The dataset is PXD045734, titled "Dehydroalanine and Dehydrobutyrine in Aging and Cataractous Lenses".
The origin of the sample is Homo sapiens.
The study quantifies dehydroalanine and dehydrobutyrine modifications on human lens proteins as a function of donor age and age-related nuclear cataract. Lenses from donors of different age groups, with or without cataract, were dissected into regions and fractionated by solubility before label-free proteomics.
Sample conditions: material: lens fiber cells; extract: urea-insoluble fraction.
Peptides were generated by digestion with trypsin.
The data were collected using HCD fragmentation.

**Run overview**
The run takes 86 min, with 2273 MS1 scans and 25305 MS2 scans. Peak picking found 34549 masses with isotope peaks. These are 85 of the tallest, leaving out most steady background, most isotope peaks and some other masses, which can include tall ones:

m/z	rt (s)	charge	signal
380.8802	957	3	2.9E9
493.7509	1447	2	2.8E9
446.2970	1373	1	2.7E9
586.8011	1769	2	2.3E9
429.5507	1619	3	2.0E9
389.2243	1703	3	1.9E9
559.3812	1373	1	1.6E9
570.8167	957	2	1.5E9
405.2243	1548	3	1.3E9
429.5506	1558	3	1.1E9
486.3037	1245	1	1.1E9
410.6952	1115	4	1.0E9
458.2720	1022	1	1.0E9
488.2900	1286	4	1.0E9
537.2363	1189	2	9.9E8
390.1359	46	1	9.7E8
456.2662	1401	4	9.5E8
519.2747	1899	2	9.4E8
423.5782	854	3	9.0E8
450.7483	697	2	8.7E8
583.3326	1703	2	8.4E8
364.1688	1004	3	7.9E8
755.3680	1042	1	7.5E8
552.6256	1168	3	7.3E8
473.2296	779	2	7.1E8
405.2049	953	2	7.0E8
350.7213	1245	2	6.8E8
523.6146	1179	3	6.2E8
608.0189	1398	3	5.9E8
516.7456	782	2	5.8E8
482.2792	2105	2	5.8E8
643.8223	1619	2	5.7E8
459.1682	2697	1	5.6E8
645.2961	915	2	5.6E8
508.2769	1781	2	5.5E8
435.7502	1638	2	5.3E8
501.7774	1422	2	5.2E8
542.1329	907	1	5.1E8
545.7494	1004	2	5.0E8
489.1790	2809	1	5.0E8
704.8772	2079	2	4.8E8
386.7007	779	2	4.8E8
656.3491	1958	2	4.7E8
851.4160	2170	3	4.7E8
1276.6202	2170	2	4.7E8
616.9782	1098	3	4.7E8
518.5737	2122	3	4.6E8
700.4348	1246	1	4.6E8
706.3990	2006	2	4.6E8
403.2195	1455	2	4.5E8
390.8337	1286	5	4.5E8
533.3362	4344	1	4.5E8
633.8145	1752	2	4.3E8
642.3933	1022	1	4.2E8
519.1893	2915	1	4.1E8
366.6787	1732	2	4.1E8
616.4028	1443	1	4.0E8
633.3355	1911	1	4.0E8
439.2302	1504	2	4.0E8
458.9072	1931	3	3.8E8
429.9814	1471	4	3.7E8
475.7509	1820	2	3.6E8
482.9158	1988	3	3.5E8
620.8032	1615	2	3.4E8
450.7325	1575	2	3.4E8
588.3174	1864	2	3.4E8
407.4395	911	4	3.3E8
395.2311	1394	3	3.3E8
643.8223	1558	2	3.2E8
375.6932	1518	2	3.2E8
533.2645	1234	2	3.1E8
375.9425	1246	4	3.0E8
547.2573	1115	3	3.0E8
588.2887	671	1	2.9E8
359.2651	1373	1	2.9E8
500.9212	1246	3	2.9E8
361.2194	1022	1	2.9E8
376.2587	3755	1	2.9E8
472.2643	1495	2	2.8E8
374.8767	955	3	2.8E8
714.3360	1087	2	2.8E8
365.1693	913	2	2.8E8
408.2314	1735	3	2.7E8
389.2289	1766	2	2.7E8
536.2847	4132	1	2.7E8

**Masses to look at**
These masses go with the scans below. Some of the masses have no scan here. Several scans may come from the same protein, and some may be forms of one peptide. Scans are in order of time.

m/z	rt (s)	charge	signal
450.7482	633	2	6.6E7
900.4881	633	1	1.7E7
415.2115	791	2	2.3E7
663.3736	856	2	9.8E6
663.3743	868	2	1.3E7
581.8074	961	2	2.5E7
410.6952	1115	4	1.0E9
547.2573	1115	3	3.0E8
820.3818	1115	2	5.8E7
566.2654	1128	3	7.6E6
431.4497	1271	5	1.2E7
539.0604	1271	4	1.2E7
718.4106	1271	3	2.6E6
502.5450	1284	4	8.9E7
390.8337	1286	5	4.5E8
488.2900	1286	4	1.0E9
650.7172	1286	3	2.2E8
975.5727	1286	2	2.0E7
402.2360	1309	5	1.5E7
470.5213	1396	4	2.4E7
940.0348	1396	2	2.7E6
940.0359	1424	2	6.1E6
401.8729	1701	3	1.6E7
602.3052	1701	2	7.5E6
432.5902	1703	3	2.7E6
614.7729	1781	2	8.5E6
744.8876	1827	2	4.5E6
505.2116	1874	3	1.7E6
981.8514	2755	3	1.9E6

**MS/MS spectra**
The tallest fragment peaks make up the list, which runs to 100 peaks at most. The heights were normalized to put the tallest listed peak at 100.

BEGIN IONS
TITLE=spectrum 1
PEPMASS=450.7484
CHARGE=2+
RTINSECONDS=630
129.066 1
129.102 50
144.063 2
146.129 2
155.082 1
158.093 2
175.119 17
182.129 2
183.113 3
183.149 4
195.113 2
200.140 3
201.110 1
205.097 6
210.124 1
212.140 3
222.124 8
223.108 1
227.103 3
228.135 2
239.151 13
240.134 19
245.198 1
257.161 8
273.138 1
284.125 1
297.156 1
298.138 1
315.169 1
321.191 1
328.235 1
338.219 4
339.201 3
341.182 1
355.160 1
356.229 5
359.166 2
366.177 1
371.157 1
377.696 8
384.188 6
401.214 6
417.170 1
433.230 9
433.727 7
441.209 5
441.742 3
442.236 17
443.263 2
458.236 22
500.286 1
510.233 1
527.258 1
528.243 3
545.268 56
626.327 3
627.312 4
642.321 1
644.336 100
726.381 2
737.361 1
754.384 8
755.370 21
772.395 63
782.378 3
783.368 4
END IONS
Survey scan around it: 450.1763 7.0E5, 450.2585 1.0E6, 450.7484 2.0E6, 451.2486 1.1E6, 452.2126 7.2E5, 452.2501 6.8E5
Candidate peptides: {"KQVSGPER": "almost certain, 99%"}
Source protein: Alpha-crystallin B chain (CRYAB, P02511)
Explained peaks: 175.119: y1 | 401.214: y3 | 458.236: y4 | 545.268: y5 | 273.138: y5 2+ | 644.336: y6 | 772.395: y7 | 257.161: b2 | 356.229: b3 | 443.263: b4 | 500.286: b5 | 726.381: b7 | 158.093: y1-NH3 | 384.188: y3-NH3 | 441.209: y4-NH3 | 527.258: y5-H2O | 528.243: y5-NH3 | 626.327: y6-H2O | 627.312: y6-NH3 | 754.384: y7-H2O | 755.370: y7-NH3 | 377.696: y7-H2O 2+ | 239.151: b2-H2O | 240.134: b2-NH3 | 338.219: b3-H2O | 339.201: b3-NH3 | 328.235: a3 | 441.742: precursor-H2O 2+ | 442.236: precursor-NH3 2+ | 155.082: int(GP) | 200.140: int(QV-CO) | 227.103: int(PE) | 228.135: int(QV) | 284.125: int(GPE) | 297.156: int(QVS-H2O) | 315.169: int(QVS) | 341.182: int(VSGP) | 371.157: int(SGPE)

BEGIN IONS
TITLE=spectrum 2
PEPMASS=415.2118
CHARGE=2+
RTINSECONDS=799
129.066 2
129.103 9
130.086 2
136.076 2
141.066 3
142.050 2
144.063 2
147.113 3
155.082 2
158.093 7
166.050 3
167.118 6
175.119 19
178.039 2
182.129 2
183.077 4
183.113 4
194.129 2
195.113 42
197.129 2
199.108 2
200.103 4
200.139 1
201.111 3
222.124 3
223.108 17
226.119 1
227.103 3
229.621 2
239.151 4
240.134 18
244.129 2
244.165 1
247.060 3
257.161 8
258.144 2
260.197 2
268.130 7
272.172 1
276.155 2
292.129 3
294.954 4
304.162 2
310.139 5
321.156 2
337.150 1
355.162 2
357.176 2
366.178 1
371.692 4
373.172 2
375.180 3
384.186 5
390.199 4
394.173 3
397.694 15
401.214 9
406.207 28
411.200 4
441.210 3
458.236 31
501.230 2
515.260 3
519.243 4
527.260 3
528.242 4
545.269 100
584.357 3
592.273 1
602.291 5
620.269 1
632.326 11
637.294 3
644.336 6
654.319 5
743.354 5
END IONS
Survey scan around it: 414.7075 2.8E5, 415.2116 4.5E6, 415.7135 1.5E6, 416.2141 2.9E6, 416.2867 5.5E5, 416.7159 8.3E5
Candidate peptides: unassigned

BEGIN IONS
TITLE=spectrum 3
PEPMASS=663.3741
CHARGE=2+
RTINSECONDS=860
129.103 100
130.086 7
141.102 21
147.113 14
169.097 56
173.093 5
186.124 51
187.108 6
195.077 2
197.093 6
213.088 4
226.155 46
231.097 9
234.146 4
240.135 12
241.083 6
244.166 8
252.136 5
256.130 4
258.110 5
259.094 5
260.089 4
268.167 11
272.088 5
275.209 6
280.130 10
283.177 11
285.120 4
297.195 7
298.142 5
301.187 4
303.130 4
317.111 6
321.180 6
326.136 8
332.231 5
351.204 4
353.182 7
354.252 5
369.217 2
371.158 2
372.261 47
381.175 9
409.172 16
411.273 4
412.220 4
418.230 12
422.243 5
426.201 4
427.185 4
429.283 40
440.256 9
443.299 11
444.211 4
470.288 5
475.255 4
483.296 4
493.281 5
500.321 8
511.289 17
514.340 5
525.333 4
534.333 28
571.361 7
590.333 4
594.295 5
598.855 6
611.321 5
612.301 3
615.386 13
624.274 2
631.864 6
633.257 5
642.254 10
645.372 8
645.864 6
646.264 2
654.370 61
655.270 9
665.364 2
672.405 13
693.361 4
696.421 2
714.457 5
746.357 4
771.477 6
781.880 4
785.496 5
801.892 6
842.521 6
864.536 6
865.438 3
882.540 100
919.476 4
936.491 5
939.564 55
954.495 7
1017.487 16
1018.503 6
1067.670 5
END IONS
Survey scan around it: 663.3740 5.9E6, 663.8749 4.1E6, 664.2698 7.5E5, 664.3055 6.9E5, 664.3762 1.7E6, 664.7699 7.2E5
Candidate peptides: {"EEK[Carbamidomethyl]PAVTAAPKK": "more likely than not, 75%", "something else": "less likely, 25%"}
Source protein: Alpha-crystallin B chain (CRYAB, P02511), if the peptide is right
Explained peaks: 147.113: y1 | 275.209: y2 | 372.261: y3 | 443.299: y4 | 514.340: y5 | 615.386: y6 | 714.457: y7 | 785.496: y8 | 882.540: y9 | 1067.670: y10 | 534.333: y10 2+ | 598.855: y11 2+ | 259.094: b2 | 444.211: b3 | 612.301: b5 | 954.495: b9 | 590.333: b11 2+ | 129.103: y1-H2O | 130.086: y1-NH3 | 354.252: y3-H2O | 864.536: y9-H2O | 525.333: y10-H2O 2+ | 241.083: b2-H2O | 426.201: b3-H2O | 427.185: b3-NH3 | 594.295: b5-H2O | 693.361: b6-H2O | 865.438: b8-H2O | 936.491: b9-H2O | 231.097: a2 | 654.370: precursor-H2O 2+ | 240.135: int(AAP) | 268.167: int(PAV) | 297.195: int(APK) | 369.217: int(PAVT) | 412.220: int(EK[Carbamidomethyl]P) | 440.256: int(PAVTA) | 511.289: int(PAVTAA)

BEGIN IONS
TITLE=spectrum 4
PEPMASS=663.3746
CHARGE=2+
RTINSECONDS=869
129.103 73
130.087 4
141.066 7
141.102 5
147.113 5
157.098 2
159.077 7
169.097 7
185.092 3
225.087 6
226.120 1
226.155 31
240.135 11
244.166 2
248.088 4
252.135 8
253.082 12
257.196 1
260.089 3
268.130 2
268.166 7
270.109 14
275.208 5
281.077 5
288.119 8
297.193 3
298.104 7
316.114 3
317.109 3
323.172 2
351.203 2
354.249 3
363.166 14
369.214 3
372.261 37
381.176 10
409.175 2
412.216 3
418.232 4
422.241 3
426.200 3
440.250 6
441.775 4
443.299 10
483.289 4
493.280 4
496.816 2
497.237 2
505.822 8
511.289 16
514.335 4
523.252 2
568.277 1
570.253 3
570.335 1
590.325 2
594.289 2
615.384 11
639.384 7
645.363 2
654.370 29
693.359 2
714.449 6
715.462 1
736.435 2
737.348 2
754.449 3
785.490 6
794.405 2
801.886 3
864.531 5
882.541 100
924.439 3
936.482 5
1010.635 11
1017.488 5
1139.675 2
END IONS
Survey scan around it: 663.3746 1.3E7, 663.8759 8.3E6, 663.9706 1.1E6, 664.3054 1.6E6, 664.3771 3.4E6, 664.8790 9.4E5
Candidate peptides: {"[Carbamidomethyl]-EEKPAVTAAPKK": "more likely than not, 70%", "E[Carbamidomethyl]EKPAVTAAPKK": "less likely, 15%", "something else": "less likely, 15%"}
Too few site-determining ions to place the modification firmly.
Source protein: Alpha-crystallin B chain (CRYAB, P02511)
Explained peaks, assuming the first: 147.113: y1 | 275.208: y2 | 372.261: y3 | 443.299: y4 | 514.335: y5 | 615.384: y6 | 714.449: y7 | 785.490: y8 | 882.541: y9 | 441.775: y9 2+ | 1010.635: y10 | 505.822: y10 2+ | 1139.675: y11 | 316.114: b2 | 590.325: b11 2+ | 129.103: y1-H2O | 130.087: y1-NH3 | 257.196: y2-H2O | 354.249: y3-H2O | 864.531: y9-H2O | 496.816: y10-H2O 2+ | 298.104: b2-H2O | 426.200: b3-H2O | 523.252: b4-H2O | 594.289: b5-H2O | 693.359: b6-H2O | 794.405: b7-H2O | 936.482: b9-H2O | 159.077: a1 | 288.119: a2 | 654.370: precursor-H2O 2+ | 141.102: int(PA-CO) | 169.097: int(PA) | 226.155: int(KP) | 240.135: int(AAP) | 268.166: int(PAV) | 297.193: int(KPA) | 369.214: int(PAVT) | 440.250: int(PAVTA) | 511.289: int(PAVTAA)

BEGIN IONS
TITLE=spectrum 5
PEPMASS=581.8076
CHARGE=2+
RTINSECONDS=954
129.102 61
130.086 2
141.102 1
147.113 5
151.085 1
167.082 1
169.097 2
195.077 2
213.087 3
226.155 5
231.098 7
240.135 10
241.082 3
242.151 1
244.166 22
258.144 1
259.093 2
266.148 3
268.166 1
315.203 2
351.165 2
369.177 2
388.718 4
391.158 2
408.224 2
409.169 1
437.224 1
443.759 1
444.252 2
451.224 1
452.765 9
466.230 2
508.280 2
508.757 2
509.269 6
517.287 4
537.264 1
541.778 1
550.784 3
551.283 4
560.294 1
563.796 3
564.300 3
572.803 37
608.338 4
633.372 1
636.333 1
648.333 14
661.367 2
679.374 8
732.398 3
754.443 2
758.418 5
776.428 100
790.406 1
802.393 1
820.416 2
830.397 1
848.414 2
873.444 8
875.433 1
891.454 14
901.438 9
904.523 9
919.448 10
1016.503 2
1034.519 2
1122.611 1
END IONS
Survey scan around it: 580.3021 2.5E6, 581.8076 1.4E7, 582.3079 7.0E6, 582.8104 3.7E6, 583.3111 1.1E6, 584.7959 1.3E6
Candidate peptides: unknown

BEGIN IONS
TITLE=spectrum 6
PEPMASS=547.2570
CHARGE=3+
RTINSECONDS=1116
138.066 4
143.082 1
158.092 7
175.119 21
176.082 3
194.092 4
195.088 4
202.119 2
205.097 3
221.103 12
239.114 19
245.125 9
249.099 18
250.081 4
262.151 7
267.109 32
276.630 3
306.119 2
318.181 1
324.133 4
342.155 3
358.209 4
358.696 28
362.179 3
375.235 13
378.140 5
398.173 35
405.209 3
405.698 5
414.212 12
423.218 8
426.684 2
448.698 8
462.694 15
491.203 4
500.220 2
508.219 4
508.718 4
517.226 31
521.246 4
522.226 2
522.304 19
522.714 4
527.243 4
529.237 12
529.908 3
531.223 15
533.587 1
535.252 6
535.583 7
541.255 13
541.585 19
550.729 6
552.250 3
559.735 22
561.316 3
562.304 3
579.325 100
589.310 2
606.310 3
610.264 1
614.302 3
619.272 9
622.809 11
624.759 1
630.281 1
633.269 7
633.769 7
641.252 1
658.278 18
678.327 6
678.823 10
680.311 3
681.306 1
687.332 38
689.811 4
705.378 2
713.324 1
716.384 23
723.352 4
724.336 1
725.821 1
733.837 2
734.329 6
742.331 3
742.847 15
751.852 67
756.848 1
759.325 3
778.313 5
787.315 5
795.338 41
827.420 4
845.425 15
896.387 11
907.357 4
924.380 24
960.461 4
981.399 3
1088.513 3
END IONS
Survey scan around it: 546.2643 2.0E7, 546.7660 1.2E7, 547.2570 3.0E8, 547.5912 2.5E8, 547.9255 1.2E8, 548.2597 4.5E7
Candidate peptides: {"HEERQDEHGFISR": "almost certain, 99%"}
Source protein: Alpha-crystallin B chain (CRYAB, P02511)
Explained peaks: 175.119: y1 | 262.151: y2 | 375.235: y3 | 522.304: y4 | 579.325: y5 | 716.384: y6 | 358.696: y6 2+ | 845.425: y7 | 423.218: y7 2+ | 960.461: y8 | 1088.513: y9 | 622.809: y10 2+ | 687.332: y11 2+ | 751.852: y12 2+ | 267.109: b2 | 552.250: b4 | 276.630: b4 2+ | 680.311: b5 | 795.338: b6 | 398.173: b6 2+ | 924.380: b7 | 462.694: b7 2+ | 531.223: b8 2+ | 559.735: b9 2+ | 633.269: b10 2+ | 689.811: b11 2+ | 158.092: y1-NH3 | 245.125: y2-NH3 | 358.209: y3-NH3 | 561.316: y5-H2O | 562.304: y5-NH3 | 827.420: y7-H2O | 414.212: y7-H2O 2+ | 614.302: y10-NH3 2+ | 678.327: y11-H2O 2+ | 678.823: y11-NH3 2+ | 742.847: y12-H2O 2+ | 249.099: b2-H2O | 378.140: b3-H2O | 778.313: b6-NH3 | 907.357: b7-NH3 | 522.714: b8-NH3 2+ | 550.729: b9-H2O 2+ | 624.759: b10-NH3 2+ | 239.114: a2 | 896.387: a7 | 541.255: precursor-H2O 3+ | 541.585: precursor-NH3 3+ | 195.088: int(HG) | 205.097: int(GF) | 306.119: int(EHG-H2O) | 318.181: int(GFI) | 324.133: int(EHG) | 342.155: int(HGF) | 529.237: int(ERQD) | 633.769: b10 2+ isotope

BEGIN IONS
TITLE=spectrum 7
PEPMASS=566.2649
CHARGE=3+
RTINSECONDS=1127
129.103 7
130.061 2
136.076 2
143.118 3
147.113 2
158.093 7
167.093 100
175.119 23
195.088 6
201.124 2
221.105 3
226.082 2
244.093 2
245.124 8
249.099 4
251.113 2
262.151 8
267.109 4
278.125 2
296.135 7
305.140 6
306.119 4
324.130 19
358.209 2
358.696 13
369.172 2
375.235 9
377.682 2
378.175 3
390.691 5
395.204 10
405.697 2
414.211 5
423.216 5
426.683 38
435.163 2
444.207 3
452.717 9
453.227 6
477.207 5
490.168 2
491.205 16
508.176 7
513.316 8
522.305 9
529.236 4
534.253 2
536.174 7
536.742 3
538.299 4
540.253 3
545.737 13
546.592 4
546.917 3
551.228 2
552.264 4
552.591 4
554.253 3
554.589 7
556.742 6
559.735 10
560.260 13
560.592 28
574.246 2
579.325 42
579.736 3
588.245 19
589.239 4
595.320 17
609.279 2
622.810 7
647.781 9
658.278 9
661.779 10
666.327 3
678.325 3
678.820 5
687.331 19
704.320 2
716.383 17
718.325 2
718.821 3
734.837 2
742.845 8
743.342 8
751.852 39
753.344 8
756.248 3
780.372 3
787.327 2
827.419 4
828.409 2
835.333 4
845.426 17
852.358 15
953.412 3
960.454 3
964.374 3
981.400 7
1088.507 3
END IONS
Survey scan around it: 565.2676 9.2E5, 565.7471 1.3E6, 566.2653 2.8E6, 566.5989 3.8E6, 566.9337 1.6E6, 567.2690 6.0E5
Against scan 6, the neutral mass is about 57.02 Da heavier. The peaks in common include scan 6's y6 2+, y7, y7 2+, y8, y9, y10 2+, y11 2+ and y12 2+. Shifted by that mass, divided by the ion's charge: that scan's b2 to 324.130, b4 to 609.279, b4 2+ to 305.140, b6 to 852.358, b6 2+ to 426.683.
Candidate peptides: {"[Carbamidomethyl]-HEERQDEHGFISR": "about even, 50%", "H[Carbamidomethyl]EERQDEHGFISR": "less likely, 35%"}
Too few site-determining ions to place the modification firmly.
Source protein: Alpha-crystallin B chain (CRYAB, P02511)
Explained peaks, assuming the first: 175.119: y1 | 262.151: y2 | 375.235: y3 | 522.305: y4 | 579.325: y5 | 716.383: y6 | 358.696: y6 2+ | 845.426: y7 | 423.216: y7 2+ | 960.454: y8 | 1088.507: y9 | 622.810: y10 2+ | 687.331: y11 2+ | 751.852: y12 2+ | 195.088: b1 | 324.130: b2 | 609.279: b4 | 305.140: b4 2+ | 369.172: b5 2+ | 852.358: b6 | 426.683: b6 2+ | 981.400: b7 | 491.205: b7 2+ | 559.735: b8 2+ | 588.245: b9 2+ | 661.779: b10 2+ | 718.325: b11 2+ | 158.093: y1-NH3 | 245.124: y2-NH3 | 358.209: y3-NH3 | 827.419: y7-H2O | 414.211: y7-H2O 2+ | 678.325: y11-H2O 2+ | 678.820: y11-NH3 2+ | 742.845: y12-H2O 2+ | 743.342: y12-NH3 2+ | 306.119: b2-H2O | 435.163: b3-H2O | 835.333: b6-NH3 | 964.374: b7-NH3 | 579.736: b9-NH3 2+ | 167.093: a1 | 296.135: a2 | 953.412: a7 | 560.260: precursor-H2O 3+ | 560.592: precursor-NH3 3+ | 201.124: int(IS) | 244.093: int(QD) | 249.099: int(EH-H2O) | 267.109: int(EH) | 529.236: int(ERQD) | 718.821: b11 2+ isotope

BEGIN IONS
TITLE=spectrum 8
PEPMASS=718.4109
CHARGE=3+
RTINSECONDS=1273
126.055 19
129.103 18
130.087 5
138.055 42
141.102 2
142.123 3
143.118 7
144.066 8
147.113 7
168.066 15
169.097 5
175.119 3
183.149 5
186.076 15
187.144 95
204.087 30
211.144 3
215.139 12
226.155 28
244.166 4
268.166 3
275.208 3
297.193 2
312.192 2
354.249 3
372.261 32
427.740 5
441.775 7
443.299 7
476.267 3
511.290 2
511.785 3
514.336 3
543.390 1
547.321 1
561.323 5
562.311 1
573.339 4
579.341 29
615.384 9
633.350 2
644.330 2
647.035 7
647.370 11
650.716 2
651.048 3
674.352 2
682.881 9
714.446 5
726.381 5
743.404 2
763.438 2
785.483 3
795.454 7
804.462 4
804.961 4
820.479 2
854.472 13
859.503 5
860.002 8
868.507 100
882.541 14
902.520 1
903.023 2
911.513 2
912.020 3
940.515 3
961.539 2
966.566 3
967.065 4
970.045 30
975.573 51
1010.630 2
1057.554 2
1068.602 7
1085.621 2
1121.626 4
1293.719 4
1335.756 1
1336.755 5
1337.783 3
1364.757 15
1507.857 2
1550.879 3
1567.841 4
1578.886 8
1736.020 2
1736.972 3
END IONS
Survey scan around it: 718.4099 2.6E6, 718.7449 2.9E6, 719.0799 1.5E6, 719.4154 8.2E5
Candidate peptides: {"TIPITREEKPAVTAAPKK with O-linked sugar of composition HexNAc1 (+203.079 Da) (unlocalised)": "highly likely, 90%"}
Source protein: Alpha-crystallin B chain (CRYAB, P02511)
Explained peaks: 147.113: y1 | 275.208: y2 | 372.261: y3 | 443.299: y4 | 514.336: y5 | 615.384: y6 | 714.446: y7 | 785.483: y8 | 882.541: y9 | 441.775: y9 2+ | 1010.630: y10 | 763.438: y14 2+ | 1736.020: y16 | 868.507: y16 2+ | 579.341: y16 3+ | 215.139: b2 | 312.192: b3 | 940.515: b8 | 1068.602: b9 | 1335.756: b12 | 1507.857: b14 | 1578.886: b15 | 902.520: b17 2+ | 129.103: y1-H2O | 130.087: y1-NH3 | 354.249: y3-H2O | 859.503: y16-H2O 2+ | 860.002: y16-NH3 2+ | 187.144: a2 | 138.055: HexNAc fragment | 144.066: HexNAc fragment | 168.066: HexNAc-2H2O | 186.076: HexNAc-H2O | 204.087: HexNAc | 650.716: Y0 3+ | 975.573: Y0 2+ | 141.102: int(PA-CO) | 169.097: int(PA) | 183.149: int(IP-CO) | 211.144: int(IP) | 226.155: int(KP) | 268.166: int(PAV) | 297.193: int(KPA) | 511.290: int(PAVTAA) | 726.381: int(PITREE) | 651.048: Y0 3+ isotope

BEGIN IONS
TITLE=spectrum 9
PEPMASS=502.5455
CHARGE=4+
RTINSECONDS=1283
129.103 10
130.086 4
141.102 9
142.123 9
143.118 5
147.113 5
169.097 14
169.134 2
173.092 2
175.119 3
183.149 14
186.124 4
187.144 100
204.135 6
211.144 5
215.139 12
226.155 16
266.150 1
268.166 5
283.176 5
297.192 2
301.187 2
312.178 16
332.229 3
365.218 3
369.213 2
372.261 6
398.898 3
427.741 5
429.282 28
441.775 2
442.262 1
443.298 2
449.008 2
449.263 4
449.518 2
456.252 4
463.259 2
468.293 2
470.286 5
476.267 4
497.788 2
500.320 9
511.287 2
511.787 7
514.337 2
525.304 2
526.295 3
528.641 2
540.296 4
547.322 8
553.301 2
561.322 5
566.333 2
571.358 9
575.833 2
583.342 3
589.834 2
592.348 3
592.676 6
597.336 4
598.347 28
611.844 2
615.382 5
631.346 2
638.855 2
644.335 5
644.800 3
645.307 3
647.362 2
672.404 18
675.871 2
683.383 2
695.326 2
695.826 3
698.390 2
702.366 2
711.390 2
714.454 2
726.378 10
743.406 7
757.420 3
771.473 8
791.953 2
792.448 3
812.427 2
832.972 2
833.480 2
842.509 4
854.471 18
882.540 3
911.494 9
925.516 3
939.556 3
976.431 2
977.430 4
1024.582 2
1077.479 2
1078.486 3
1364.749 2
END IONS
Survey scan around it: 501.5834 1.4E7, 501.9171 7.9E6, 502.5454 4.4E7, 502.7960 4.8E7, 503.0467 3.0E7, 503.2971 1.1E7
Candidate peptides: {"TIPITREEKPAVTAAPK[Carbamidomethyl]K": "about even, 60%", "something else": "about even, 40%"}
Source protein: Alpha-crystallin B chain (CRYAB, P02511), if the peptide is right
Explained peaks: 147.113: y1 | 332.229: y2 | 429.282: y3 | 500.320: y4 | 571.358: y5 | 672.404: y6 | 771.473: y7 | 842.509: y8 | 939.556: y9 | 470.286: y9 2+ | 791.953: y14 2+ | 598.347: y16 3+ | 215.139: b2 | 129.103: y1-H2O | 130.086: y1-NH3 | 526.295: b9-NH3 2+ | 187.144: a2 | 141.102: int(PA-CO) | 169.097: int(PA) | 173.092: int(TA) | 183.149: int(IP-CO) | 211.144: int(IP) | 226.155: int(KP) | 268.166: int(PAV) | 283.176: int(PK[Carbamidomethyl]) | 297.192: int(KPA) | 369.213: int(PAVT) | 468.293: int(PITR) | 511.287: int(PAVTAA) | 597.336: int(PITRE) | 726.378: int(PITREE) | 792.448: y14 2+ isotope

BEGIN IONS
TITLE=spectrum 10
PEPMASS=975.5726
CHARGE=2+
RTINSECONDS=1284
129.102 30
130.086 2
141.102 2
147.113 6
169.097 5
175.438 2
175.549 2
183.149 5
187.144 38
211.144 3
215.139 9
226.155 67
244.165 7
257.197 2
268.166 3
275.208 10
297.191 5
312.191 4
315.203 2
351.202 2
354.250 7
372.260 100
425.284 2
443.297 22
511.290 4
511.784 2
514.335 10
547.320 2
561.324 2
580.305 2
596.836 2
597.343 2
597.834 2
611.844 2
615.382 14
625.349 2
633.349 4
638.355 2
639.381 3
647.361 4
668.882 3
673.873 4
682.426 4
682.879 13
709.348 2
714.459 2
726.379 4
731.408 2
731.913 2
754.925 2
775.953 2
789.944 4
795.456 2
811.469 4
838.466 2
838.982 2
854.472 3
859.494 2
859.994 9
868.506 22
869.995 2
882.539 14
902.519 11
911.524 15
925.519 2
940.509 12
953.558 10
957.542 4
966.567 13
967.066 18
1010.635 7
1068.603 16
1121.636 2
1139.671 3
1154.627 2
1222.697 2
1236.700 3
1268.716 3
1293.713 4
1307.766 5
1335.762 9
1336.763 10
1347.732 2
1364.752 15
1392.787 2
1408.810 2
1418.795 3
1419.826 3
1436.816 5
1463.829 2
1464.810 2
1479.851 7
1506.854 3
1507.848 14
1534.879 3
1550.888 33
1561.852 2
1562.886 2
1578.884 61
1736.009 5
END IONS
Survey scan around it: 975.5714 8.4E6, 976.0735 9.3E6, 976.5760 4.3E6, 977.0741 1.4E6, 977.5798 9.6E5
Candidate peptides: {"TIPITREEKPAVTAAPKK": "almost certain, 99%"}
Source protein: Alpha-crystallin B chain (CRYAB, P02511)
Explained peaks: 147.113: y1 | 275.208: y2 | 372.260: y3 | 443.297: y4 | 514.335: y5 | 615.382: y6 | 882.539: y9 | 1010.635: y10 | 1139.671: y11 | 1268.716: y12 | 1736.009: y16 | 868.506: y16 2+ | 215.139: b2 | 312.191: b3 | 682.426: b6 | 811.469: b7 | 940.509: b8 | 1068.603: b9 | 1236.700: b11 | 1335.762: b12 | 1436.816: b13 | 1507.848: b14 | 1578.884: b15 | 789.944: b15 2+ | 838.466: b16 2+ | 902.519: b17 2+ | 129.102: y1-H2O | 130.086: y1-NH3 | 257.197: y2-H2O | 354.250: y3-H2O | 425.284: y4-H2O | 754.925: y14-NH3 2+ | 859.494: y16-H2O 2+ | 859.994: y16-NH3 2+ | 1418.795: b13-H2O | 1561.852: b15-NH3 | 187.144: a2 | 1307.766: a12 | 1408.810: a13 | 1479.851: a14 | 1550.888: a15 | 966.567: precursor-H2O 2+ | 967.066: precursor-NH3 2+ | 141.102: int(PA-CO) | 169.097: int(PA) | 183.149: int(IP-CO) | 211.144: int(IP) | 226.155: int(KP) | 268.166: int(PAV) | 297.191: int(KPA) | 511.290: int(PAVTAA) | 726.379: int(PITREE) | 1336.763: b12 isotope

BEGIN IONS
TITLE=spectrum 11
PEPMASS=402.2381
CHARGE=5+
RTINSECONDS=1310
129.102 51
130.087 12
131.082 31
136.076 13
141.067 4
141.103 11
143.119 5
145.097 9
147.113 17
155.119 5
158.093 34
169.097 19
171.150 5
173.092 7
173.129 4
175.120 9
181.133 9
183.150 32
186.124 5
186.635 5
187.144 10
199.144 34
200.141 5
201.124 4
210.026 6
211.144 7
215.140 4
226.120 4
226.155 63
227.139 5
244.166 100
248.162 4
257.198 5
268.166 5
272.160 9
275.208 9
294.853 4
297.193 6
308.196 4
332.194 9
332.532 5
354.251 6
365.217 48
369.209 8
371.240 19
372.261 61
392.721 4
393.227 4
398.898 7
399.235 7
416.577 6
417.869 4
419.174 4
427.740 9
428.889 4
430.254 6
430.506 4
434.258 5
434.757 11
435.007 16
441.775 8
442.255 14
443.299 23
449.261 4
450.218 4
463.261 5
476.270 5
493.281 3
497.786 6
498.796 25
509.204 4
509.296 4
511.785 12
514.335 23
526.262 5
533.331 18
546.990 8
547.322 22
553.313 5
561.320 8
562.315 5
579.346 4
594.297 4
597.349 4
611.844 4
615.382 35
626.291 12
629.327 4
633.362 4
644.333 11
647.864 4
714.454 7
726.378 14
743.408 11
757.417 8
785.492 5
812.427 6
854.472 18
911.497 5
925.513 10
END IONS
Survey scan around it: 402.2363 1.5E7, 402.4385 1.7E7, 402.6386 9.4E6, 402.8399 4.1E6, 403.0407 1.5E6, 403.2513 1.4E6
Candidate peptides: no peptide assigned

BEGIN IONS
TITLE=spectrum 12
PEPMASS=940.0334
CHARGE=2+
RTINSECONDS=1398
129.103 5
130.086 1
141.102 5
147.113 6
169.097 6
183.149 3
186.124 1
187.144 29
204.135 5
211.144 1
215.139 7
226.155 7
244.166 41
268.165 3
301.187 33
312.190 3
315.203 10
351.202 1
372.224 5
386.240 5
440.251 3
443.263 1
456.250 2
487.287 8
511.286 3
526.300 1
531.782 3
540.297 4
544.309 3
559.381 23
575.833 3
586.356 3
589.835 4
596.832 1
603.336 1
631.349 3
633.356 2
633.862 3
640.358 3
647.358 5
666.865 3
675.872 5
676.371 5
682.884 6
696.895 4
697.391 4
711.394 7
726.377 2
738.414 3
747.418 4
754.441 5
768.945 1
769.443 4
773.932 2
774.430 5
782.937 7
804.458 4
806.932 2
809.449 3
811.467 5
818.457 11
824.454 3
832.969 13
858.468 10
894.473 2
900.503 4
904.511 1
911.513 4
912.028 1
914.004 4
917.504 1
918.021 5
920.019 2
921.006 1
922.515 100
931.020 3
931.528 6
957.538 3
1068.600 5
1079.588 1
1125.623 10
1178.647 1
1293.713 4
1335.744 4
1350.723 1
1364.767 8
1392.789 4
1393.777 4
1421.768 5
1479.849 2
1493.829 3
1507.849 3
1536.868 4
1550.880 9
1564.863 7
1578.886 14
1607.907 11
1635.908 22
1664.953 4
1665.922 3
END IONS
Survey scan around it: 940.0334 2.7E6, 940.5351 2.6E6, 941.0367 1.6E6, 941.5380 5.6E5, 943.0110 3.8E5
Candidate peptides: {"TIPITREEK[Carbamidomethyl]PAVTAAPK": "about even, 45%", "TIPITREE[Carbamidomethyl]KPAVTAAPK": "less likely, 30%", "something else": "less likely, 25%"}
Too few site-determining ions to place the modification firmly.
Source protein: Alpha-crystallin B chain (CRYAB, P02511), if the peptide is right
Explained peaks, assuming the first: 147.113: y1 | 244.166: y2 | 315.203: y3 | 386.240: y4 | 487.287: y5 | 586.356: y6 | 754.441: y8 | 1068.600: y10 | 832.969: y15 2+ | 215.139: b2 | 312.190: b3 | 811.467: b7 | 1125.623: b9 | 1293.713: b11 | 647.358: b11 2+ | 1392.789: b12 | 696.895: b12 2+ | 1493.829: b13 | 747.418: b13 2+ | 1564.863: b14 | 782.937: b14 2+ | 1635.908: b15 | 818.457: b15 2+ | 129.103: y1-H2O | 130.086: y1-NH3 | 226.155: y2-H2O | 640.358: y7-NH3 | 1335.744: y12-H2O | 824.454: y15-NH3 2+ | 603.336: b10-NH3 2+ | 738.414: b13-H2O 2+ | 773.932: b14-H2O 2+ | 774.430: b14-NH3 2+ | 809.449: b15-H2O 2+ | 858.468: b16-NH3 2+ | 187.144: a2 | 1536.868: a14 | 1607.907: a15 | 931.020: precursor-H2O 2+ | 931.528: precursor-NH3 2+ | 141.102: int(PA-CO) | 169.097: int(PA) | 183.149: int(IP-CO) | 211.144: int(IP) | 268.165: int(PAV) | 440.251: int(PAVTA) | 511.286: int(PAVTAA) | 726.377: int(PITREE) | 697.391: b12 2+ isotope

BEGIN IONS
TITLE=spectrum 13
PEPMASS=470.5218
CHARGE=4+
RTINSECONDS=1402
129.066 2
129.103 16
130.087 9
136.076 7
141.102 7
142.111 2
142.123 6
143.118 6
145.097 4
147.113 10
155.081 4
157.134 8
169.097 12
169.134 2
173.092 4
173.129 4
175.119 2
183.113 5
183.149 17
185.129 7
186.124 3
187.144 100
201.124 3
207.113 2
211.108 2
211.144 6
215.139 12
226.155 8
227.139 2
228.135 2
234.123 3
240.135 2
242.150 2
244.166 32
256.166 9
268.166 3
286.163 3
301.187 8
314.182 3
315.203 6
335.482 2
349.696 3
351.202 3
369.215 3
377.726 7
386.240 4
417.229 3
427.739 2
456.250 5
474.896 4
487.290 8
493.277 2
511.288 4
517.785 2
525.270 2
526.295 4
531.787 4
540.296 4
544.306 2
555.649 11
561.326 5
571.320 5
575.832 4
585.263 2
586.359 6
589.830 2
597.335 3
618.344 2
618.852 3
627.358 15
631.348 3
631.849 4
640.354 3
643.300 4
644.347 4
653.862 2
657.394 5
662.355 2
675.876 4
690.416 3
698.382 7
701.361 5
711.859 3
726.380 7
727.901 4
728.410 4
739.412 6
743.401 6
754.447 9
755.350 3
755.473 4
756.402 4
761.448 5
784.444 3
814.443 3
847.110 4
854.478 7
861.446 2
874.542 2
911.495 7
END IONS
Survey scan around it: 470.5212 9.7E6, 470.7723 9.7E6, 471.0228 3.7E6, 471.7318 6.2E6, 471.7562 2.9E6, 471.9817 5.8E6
Candidate peptides: {"TIPITREEK[Carbamidomethyl]PAVTAAPK": "less likely, 25%", "TIPITREE[Carbamidomethyl]KPAVTAAPK": "less likely, 20%", "TIPITRE[Carbamidomethyl]EKPAVTAAPK": "less likely, 20%", "something else": "less likely, 35%"}
Too few site-determining ions to place the modification firmly.
Source protein: Alpha-crystallin B chain (CRYAB, P02511), if the peptide is right
Explained peaks, assuming the first: 147.113: y1 | 244.166: y2 | 315.203: y3 | 386.240: y4 | 487.290: y5 | 586.359: y6 | 657.394: y7 | 754.447: y8 | 377.726: y8 2+ | 727.901: y13 2+ | 784.444: y14 2+ | 555.649: y15 3+ | 215.139: b2 | 129.103: y1-H2O | 130.087: y1-NH3 | 226.155: y2-H2O | 227.139: y2-NH3 | 369.215: y4-NH3 | 526.295: y10-NH3 2+ | 187.144: a2 | 240.135: int(AAP) | 268.166: int(PAV) | 511.288: int(PAVTAA) | 597.335: int(PITRE) | 726.380: int(PITREE)

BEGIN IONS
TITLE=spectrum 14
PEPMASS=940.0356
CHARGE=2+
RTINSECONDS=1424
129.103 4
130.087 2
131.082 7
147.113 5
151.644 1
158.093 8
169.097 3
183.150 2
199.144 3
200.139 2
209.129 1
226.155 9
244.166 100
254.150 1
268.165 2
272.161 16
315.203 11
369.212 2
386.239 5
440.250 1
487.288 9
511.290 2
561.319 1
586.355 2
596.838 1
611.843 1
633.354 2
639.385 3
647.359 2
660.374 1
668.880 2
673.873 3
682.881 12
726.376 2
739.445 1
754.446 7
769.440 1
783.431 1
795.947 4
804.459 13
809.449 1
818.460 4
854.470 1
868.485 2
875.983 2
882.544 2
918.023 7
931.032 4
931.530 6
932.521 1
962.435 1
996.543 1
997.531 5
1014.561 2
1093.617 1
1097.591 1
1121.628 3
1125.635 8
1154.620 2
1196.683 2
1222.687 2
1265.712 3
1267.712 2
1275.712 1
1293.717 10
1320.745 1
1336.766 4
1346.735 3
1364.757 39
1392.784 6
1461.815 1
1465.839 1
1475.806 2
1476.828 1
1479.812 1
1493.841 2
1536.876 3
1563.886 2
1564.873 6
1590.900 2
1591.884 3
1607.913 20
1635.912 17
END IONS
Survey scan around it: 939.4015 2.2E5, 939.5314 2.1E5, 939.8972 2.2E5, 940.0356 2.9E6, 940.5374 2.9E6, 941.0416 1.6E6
Candidate peptides: {"[Carbamidomethyl]-TIPITREEKPAVTAAPK": "more likely than not, 65%", "something else": "less likely, 35%"}
Source protein: Alpha-crystallin B chain (CRYAB, P02511), if the peptide is right
Explained peaks: 147.113: y1 | 244.166: y2 | 315.203: y3 | 386.239: y4 | 487.288: y5 | 586.355: y6 | 754.446: y8 | 882.544: y9 | 1607.913: y15 | 804.459: y15 2+ | 272.161: b2 | 369.212: b3 | 739.445: b6 | 868.485: b7 | 997.531: b8 | 1125.635: b9 | 1222.687: b10 | 611.843: b10 2+ | 1293.717: b11 | 647.359: b11 2+ | 1392.784: b12 | 1493.841: b13 | 1564.873: b14 | 1635.912: b15 | 818.460: b15 2+ | 129.103: y1-H2O | 130.087: y1-NH3 | 226.155: y2-H2O | 639.385: y7-H2O | 1590.900: y15-NH3 | 795.947: y15-NH3 2+ | 254.150: b2-H2O | 1275.712: b11-H2O | 1475.806: b13-H2O | 809.449: b15-H2O 2+ | 131.082: a1 | 1465.839: a13 | 1536.876: a14 | 931.032: precursor-H2O 2+ | 931.530: precursor-NH3 2+ | 169.097: int(PA) | 268.165: int(PAV) | 440.250: int(PAVTA) | 511.290: int(PAVTAA) | 726.376: int(PITREE)

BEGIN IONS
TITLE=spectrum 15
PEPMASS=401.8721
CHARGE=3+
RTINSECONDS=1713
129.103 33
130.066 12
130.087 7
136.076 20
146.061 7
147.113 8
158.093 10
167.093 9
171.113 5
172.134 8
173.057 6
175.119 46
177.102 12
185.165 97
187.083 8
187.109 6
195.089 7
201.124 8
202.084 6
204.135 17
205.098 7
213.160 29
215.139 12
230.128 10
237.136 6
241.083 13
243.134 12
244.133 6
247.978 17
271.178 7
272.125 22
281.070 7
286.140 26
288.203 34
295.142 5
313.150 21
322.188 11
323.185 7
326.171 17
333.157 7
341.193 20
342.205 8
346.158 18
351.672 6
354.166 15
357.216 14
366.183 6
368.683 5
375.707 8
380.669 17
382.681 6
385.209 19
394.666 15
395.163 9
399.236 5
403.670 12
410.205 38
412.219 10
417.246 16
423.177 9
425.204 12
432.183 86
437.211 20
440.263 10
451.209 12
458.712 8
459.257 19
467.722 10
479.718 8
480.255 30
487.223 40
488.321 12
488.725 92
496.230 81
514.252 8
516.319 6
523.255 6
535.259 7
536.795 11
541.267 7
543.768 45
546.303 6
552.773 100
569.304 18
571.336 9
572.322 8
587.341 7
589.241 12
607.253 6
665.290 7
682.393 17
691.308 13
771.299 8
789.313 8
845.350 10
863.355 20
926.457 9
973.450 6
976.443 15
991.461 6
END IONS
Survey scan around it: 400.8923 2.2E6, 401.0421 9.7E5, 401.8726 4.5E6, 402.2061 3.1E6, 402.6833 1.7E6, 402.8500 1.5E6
Candidate peptides: {"VLGDVIEVHGK, carrying a calcium ion in place of two protons (+37.947 Da) at an undetermined site": "highly likely, 90%"}
Source protein: Alpha-crystallin B chain (CRYAB, P02511)
Explained peaks: 147.113: y1 | 204.135: y2 | 341.193: y3 | 440.263: y4 | 607.253: y5 | 410.205: y7 2+ | 467.722: y8 2+ | 991.461: y9 | 496.230: y9 2+ | 552.773: y10 2+ | 213.160: b2 | 385.209: b4 | 129.103: y1-H2O | 130.087: y1-NH3 | 187.109: y2-NH3 | 323.185: y3-H2O | 589.241: y5-H2O | 458.712: y8-H2O 2+ | 973.450: y9-H2O | 487.223: y9-H2O 2+ | 543.768: y10-H2O 2+ | 185.165: a2 | 357.216: a4 | 272.125: int(GDV) | 286.140: int(LGD)

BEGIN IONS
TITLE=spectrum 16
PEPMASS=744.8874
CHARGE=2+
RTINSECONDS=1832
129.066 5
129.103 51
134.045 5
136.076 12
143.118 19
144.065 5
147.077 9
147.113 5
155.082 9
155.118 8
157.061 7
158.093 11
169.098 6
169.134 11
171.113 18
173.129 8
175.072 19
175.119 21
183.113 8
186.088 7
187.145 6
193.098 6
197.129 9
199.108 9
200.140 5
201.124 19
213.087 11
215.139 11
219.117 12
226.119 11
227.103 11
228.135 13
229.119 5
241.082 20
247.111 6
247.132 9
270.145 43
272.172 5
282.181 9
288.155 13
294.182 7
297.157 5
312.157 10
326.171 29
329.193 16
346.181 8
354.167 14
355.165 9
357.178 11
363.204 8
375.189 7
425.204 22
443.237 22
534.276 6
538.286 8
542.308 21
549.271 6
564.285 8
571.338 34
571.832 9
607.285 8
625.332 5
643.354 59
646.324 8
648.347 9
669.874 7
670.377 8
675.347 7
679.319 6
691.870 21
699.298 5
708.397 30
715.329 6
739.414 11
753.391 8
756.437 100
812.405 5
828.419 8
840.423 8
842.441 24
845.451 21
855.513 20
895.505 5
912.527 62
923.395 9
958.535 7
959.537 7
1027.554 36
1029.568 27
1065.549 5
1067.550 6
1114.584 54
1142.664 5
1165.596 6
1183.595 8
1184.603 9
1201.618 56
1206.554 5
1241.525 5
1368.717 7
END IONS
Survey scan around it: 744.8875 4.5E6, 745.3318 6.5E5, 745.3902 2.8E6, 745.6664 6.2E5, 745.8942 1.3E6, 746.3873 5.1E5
Candidate peptides: {"SSLSSDGVLTVNGPR": "almost certain, 99%"}
Source protein: Alpha-crystallin B chain (CRYAB, P02511)
Explained peaks: 175.119: y1 | 272.172: y2 | 329.193: y3 | 443.237: y4 | 542.308: y5 | 643.354: y6 | 756.437: y7 | 855.513: y8 | 912.527: y9 | 1027.554: y10 | 1114.584: y11 | 1201.618: y12 | 175.072: b2 | 288.155: b3 | 375.189: b4 | 158.093: y1-NH3 | 739.414: y7-NH3 | 895.505: y9-NH3 | 1184.603: y12-NH3 | 157.061: b2-H2O | 270.145: b3-H2O | 357.178: b4-H2O | 715.329: b8-H2O | 147.077: a2 | 155.082: int(GP) | 173.129: int(SL-CO) | 183.113: int(SL-H2O) | 187.145: int(LT-CO) | 197.129: int(LT-H2O) | 201.124: int(SL) | 215.139: int(LT)

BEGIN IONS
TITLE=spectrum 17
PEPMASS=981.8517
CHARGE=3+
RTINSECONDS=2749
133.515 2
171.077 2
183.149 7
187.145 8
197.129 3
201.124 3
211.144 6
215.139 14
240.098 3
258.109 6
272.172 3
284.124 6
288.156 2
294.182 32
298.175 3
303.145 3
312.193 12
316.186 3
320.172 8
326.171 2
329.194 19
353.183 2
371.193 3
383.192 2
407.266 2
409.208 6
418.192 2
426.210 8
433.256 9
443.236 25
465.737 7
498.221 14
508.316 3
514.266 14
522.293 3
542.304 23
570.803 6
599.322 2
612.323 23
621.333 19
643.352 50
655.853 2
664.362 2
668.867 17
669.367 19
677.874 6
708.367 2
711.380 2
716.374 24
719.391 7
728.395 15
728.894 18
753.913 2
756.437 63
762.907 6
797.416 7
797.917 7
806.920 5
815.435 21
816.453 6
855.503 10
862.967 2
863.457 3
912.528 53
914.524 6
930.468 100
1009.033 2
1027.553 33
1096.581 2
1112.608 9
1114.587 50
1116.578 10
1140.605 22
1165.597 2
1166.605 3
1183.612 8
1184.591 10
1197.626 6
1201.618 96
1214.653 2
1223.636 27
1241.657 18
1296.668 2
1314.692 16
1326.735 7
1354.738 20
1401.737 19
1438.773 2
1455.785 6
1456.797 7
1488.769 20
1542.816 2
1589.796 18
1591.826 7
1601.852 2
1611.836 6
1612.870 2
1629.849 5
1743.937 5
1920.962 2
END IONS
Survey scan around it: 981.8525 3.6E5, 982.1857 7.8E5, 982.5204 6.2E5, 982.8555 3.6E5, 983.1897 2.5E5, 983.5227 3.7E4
Relative to scan 16, this peptide measures about 1454.77 Da heavier. Recurring here: that scan's y5, y6, y7, y8, y9, y10, y11 and y12. Moved by the same mass: that scan's b2 to 1629.849 (b15 here).
Candidate peptides: {"YRIPADVDPLTITSSLSSDGVLTVNGPR": "almost certain, 99%"}
Source protein: Alpha-crystallin B chain (CRYAB, P02511)
Explained peaks: 272.172: y2 | 329.194: y3 | 443.236: y4 | 542.304: y5 | 643.352: y6 | 756.437: y7 | 855.503: y8 | 912.528: y9 | 1027.553: y10 | 1114.587: y11 | 1201.618: y12 | 1314.692: y13 | 1401.737: y14 | 1488.769: y15 | 320.172: b2 | 433.256: b3 | 716.374: b6 | 815.435: b7 | 930.468: b8 | 465.737: b8 2+ | 514.266: b9 2+ | 1140.605: b10 | 570.803: b10 2+ | 1241.657: b11 | 621.333: b11 2+ | 1354.738: b12 | 677.874: b12 2+ | 1455.785: b13 | 728.395: b13 2+ | 1542.816: b14 | 1629.849: b15 | 426.210: y4-NH3 | 1096.581: y11-H2O | 1183.612: y12-H2O | 1184.591: y12-NH3 | 303.145: b2-NH3 | 1223.636: b11-H2O | 612.323: b11-H2O 2+ | 668.867: b12-H2O 2+ | 719.391: b13-H2O 2+ | 762.907: b14-H2O 2+ | 1611.836: b15-H2O | 806.920: b15-NH3 2+ | 862.967: b16-H2O 2+ | 863.457: b16-NH3 2+ | 1112.608: a10 | 1326.735: a12 | 1601.852: a15 | 183.149: int(IP-CO) | 187.145: int(LT-CO) | 197.129: int(LT-H2O) | 201.124: int(SL) | 211.144: int(IP) | 215.139: int(LT) | 284.124: int(PAD) | 288.156: int(SSL) | 294.182: int(PLT-H2O) | 298.175: int(TIT-H2O) | 312.193: int(PLT) | 316.186: int(TIT) | 326.171: int(DPL) | 383.192: int(PADV) | 498.221: int(PADVD) | 669.367: b12-H2O 2+ isotope | 728.894: b13 2+ isotope | 1456.797: b13 isotope

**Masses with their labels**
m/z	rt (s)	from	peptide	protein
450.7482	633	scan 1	KQVSGPER	CRYAB
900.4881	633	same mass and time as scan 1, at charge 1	KQVSGPER	CRYAB
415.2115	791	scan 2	unknown	-
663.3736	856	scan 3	EEK[Carbamidomethyl]PAVTAAPKK (uncertain)	CRYAB, if the peptide is right
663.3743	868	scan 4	[Carbamidomethyl]-EEKPAVTAAPKK (site uncertain)	CRYAB
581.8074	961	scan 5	unknown	-
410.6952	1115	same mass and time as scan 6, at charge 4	HEERQDEHGFISR	CRYAB
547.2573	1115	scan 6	HEERQDEHGFISR	CRYAB
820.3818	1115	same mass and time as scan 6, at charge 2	HEERQDEHGFISR	CRYAB
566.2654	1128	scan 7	[Carbamidomethyl]-HEERQDEHGFISR (site uncertain)	CRYAB
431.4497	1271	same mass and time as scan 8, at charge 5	TIPITREEKPAVTAAPKK plus O-linked sugar of composition HexNAc1 (+203.079 Da), site not determined	CRYAB
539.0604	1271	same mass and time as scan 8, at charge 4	TIPITREEKPAVTAAPKK with O-linked sugar of composition HexNAc1 (+203.079 Da) (unlocalised)	CRYAB
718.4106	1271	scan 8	TIPITREEKPAVTAAPKK plus O-linked sugar of composition HexNAc1 (+203.079 Da), site not determined	CRYAB
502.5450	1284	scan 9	TIPITREEKPAVTAAPK[Carbamidomethyl]K (uncertain)	CRYAB, if the peptide is right
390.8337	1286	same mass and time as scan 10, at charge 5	TIPITREEKPAVTAAPKK	CRYAB
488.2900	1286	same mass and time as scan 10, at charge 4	TIPITREEKPAVTAAPKK	CRYAB
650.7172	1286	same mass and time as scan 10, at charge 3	TIPITREEKPAVTAAPKK	CRYAB
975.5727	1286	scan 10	TIPITREEKPAVTAAPKK	CRYAB
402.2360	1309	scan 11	unknown	-
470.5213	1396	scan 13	TIPITREEK[Carbamidomethyl]PAVTAAPK (only a guess)	CRYAB, if the peptide is right
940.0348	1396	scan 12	TIPITREEK[Carbamidomethyl]PAVTAAPK (only a guess)	CRYAB, if the peptide is right
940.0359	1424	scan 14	[Carbamidomethyl]-TIPITREEKPAVTAAPK (uncertain)	CRYAB, if the peptide is right
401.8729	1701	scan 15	VLGDVIEVHGK plus a calcium ion in place of two protons (+37.947 Da), site not determined	CRYAB
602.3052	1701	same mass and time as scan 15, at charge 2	VLGDVIEVHGK + a calcium ion in place of two protons (+37.947 Da) (site open)	CRYAB
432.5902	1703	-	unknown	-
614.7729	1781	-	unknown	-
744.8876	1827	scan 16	SSLSSDGVLTVNGPR	CRYAB
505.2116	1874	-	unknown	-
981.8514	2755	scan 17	YRIPADVDPLTITSSLSSDGVLTVNGPR	CRYAB

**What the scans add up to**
- Scans 1, 4, 6, 7, 8, 10, 15, 16 and 17: 7 peptides of Alpha-crystallin B chain (CRYAB, P02511). These scans cover residues 93-116 and 122-175 of its 175 residues. Scans 3, 9, 12, 13 and 14 may belong here too.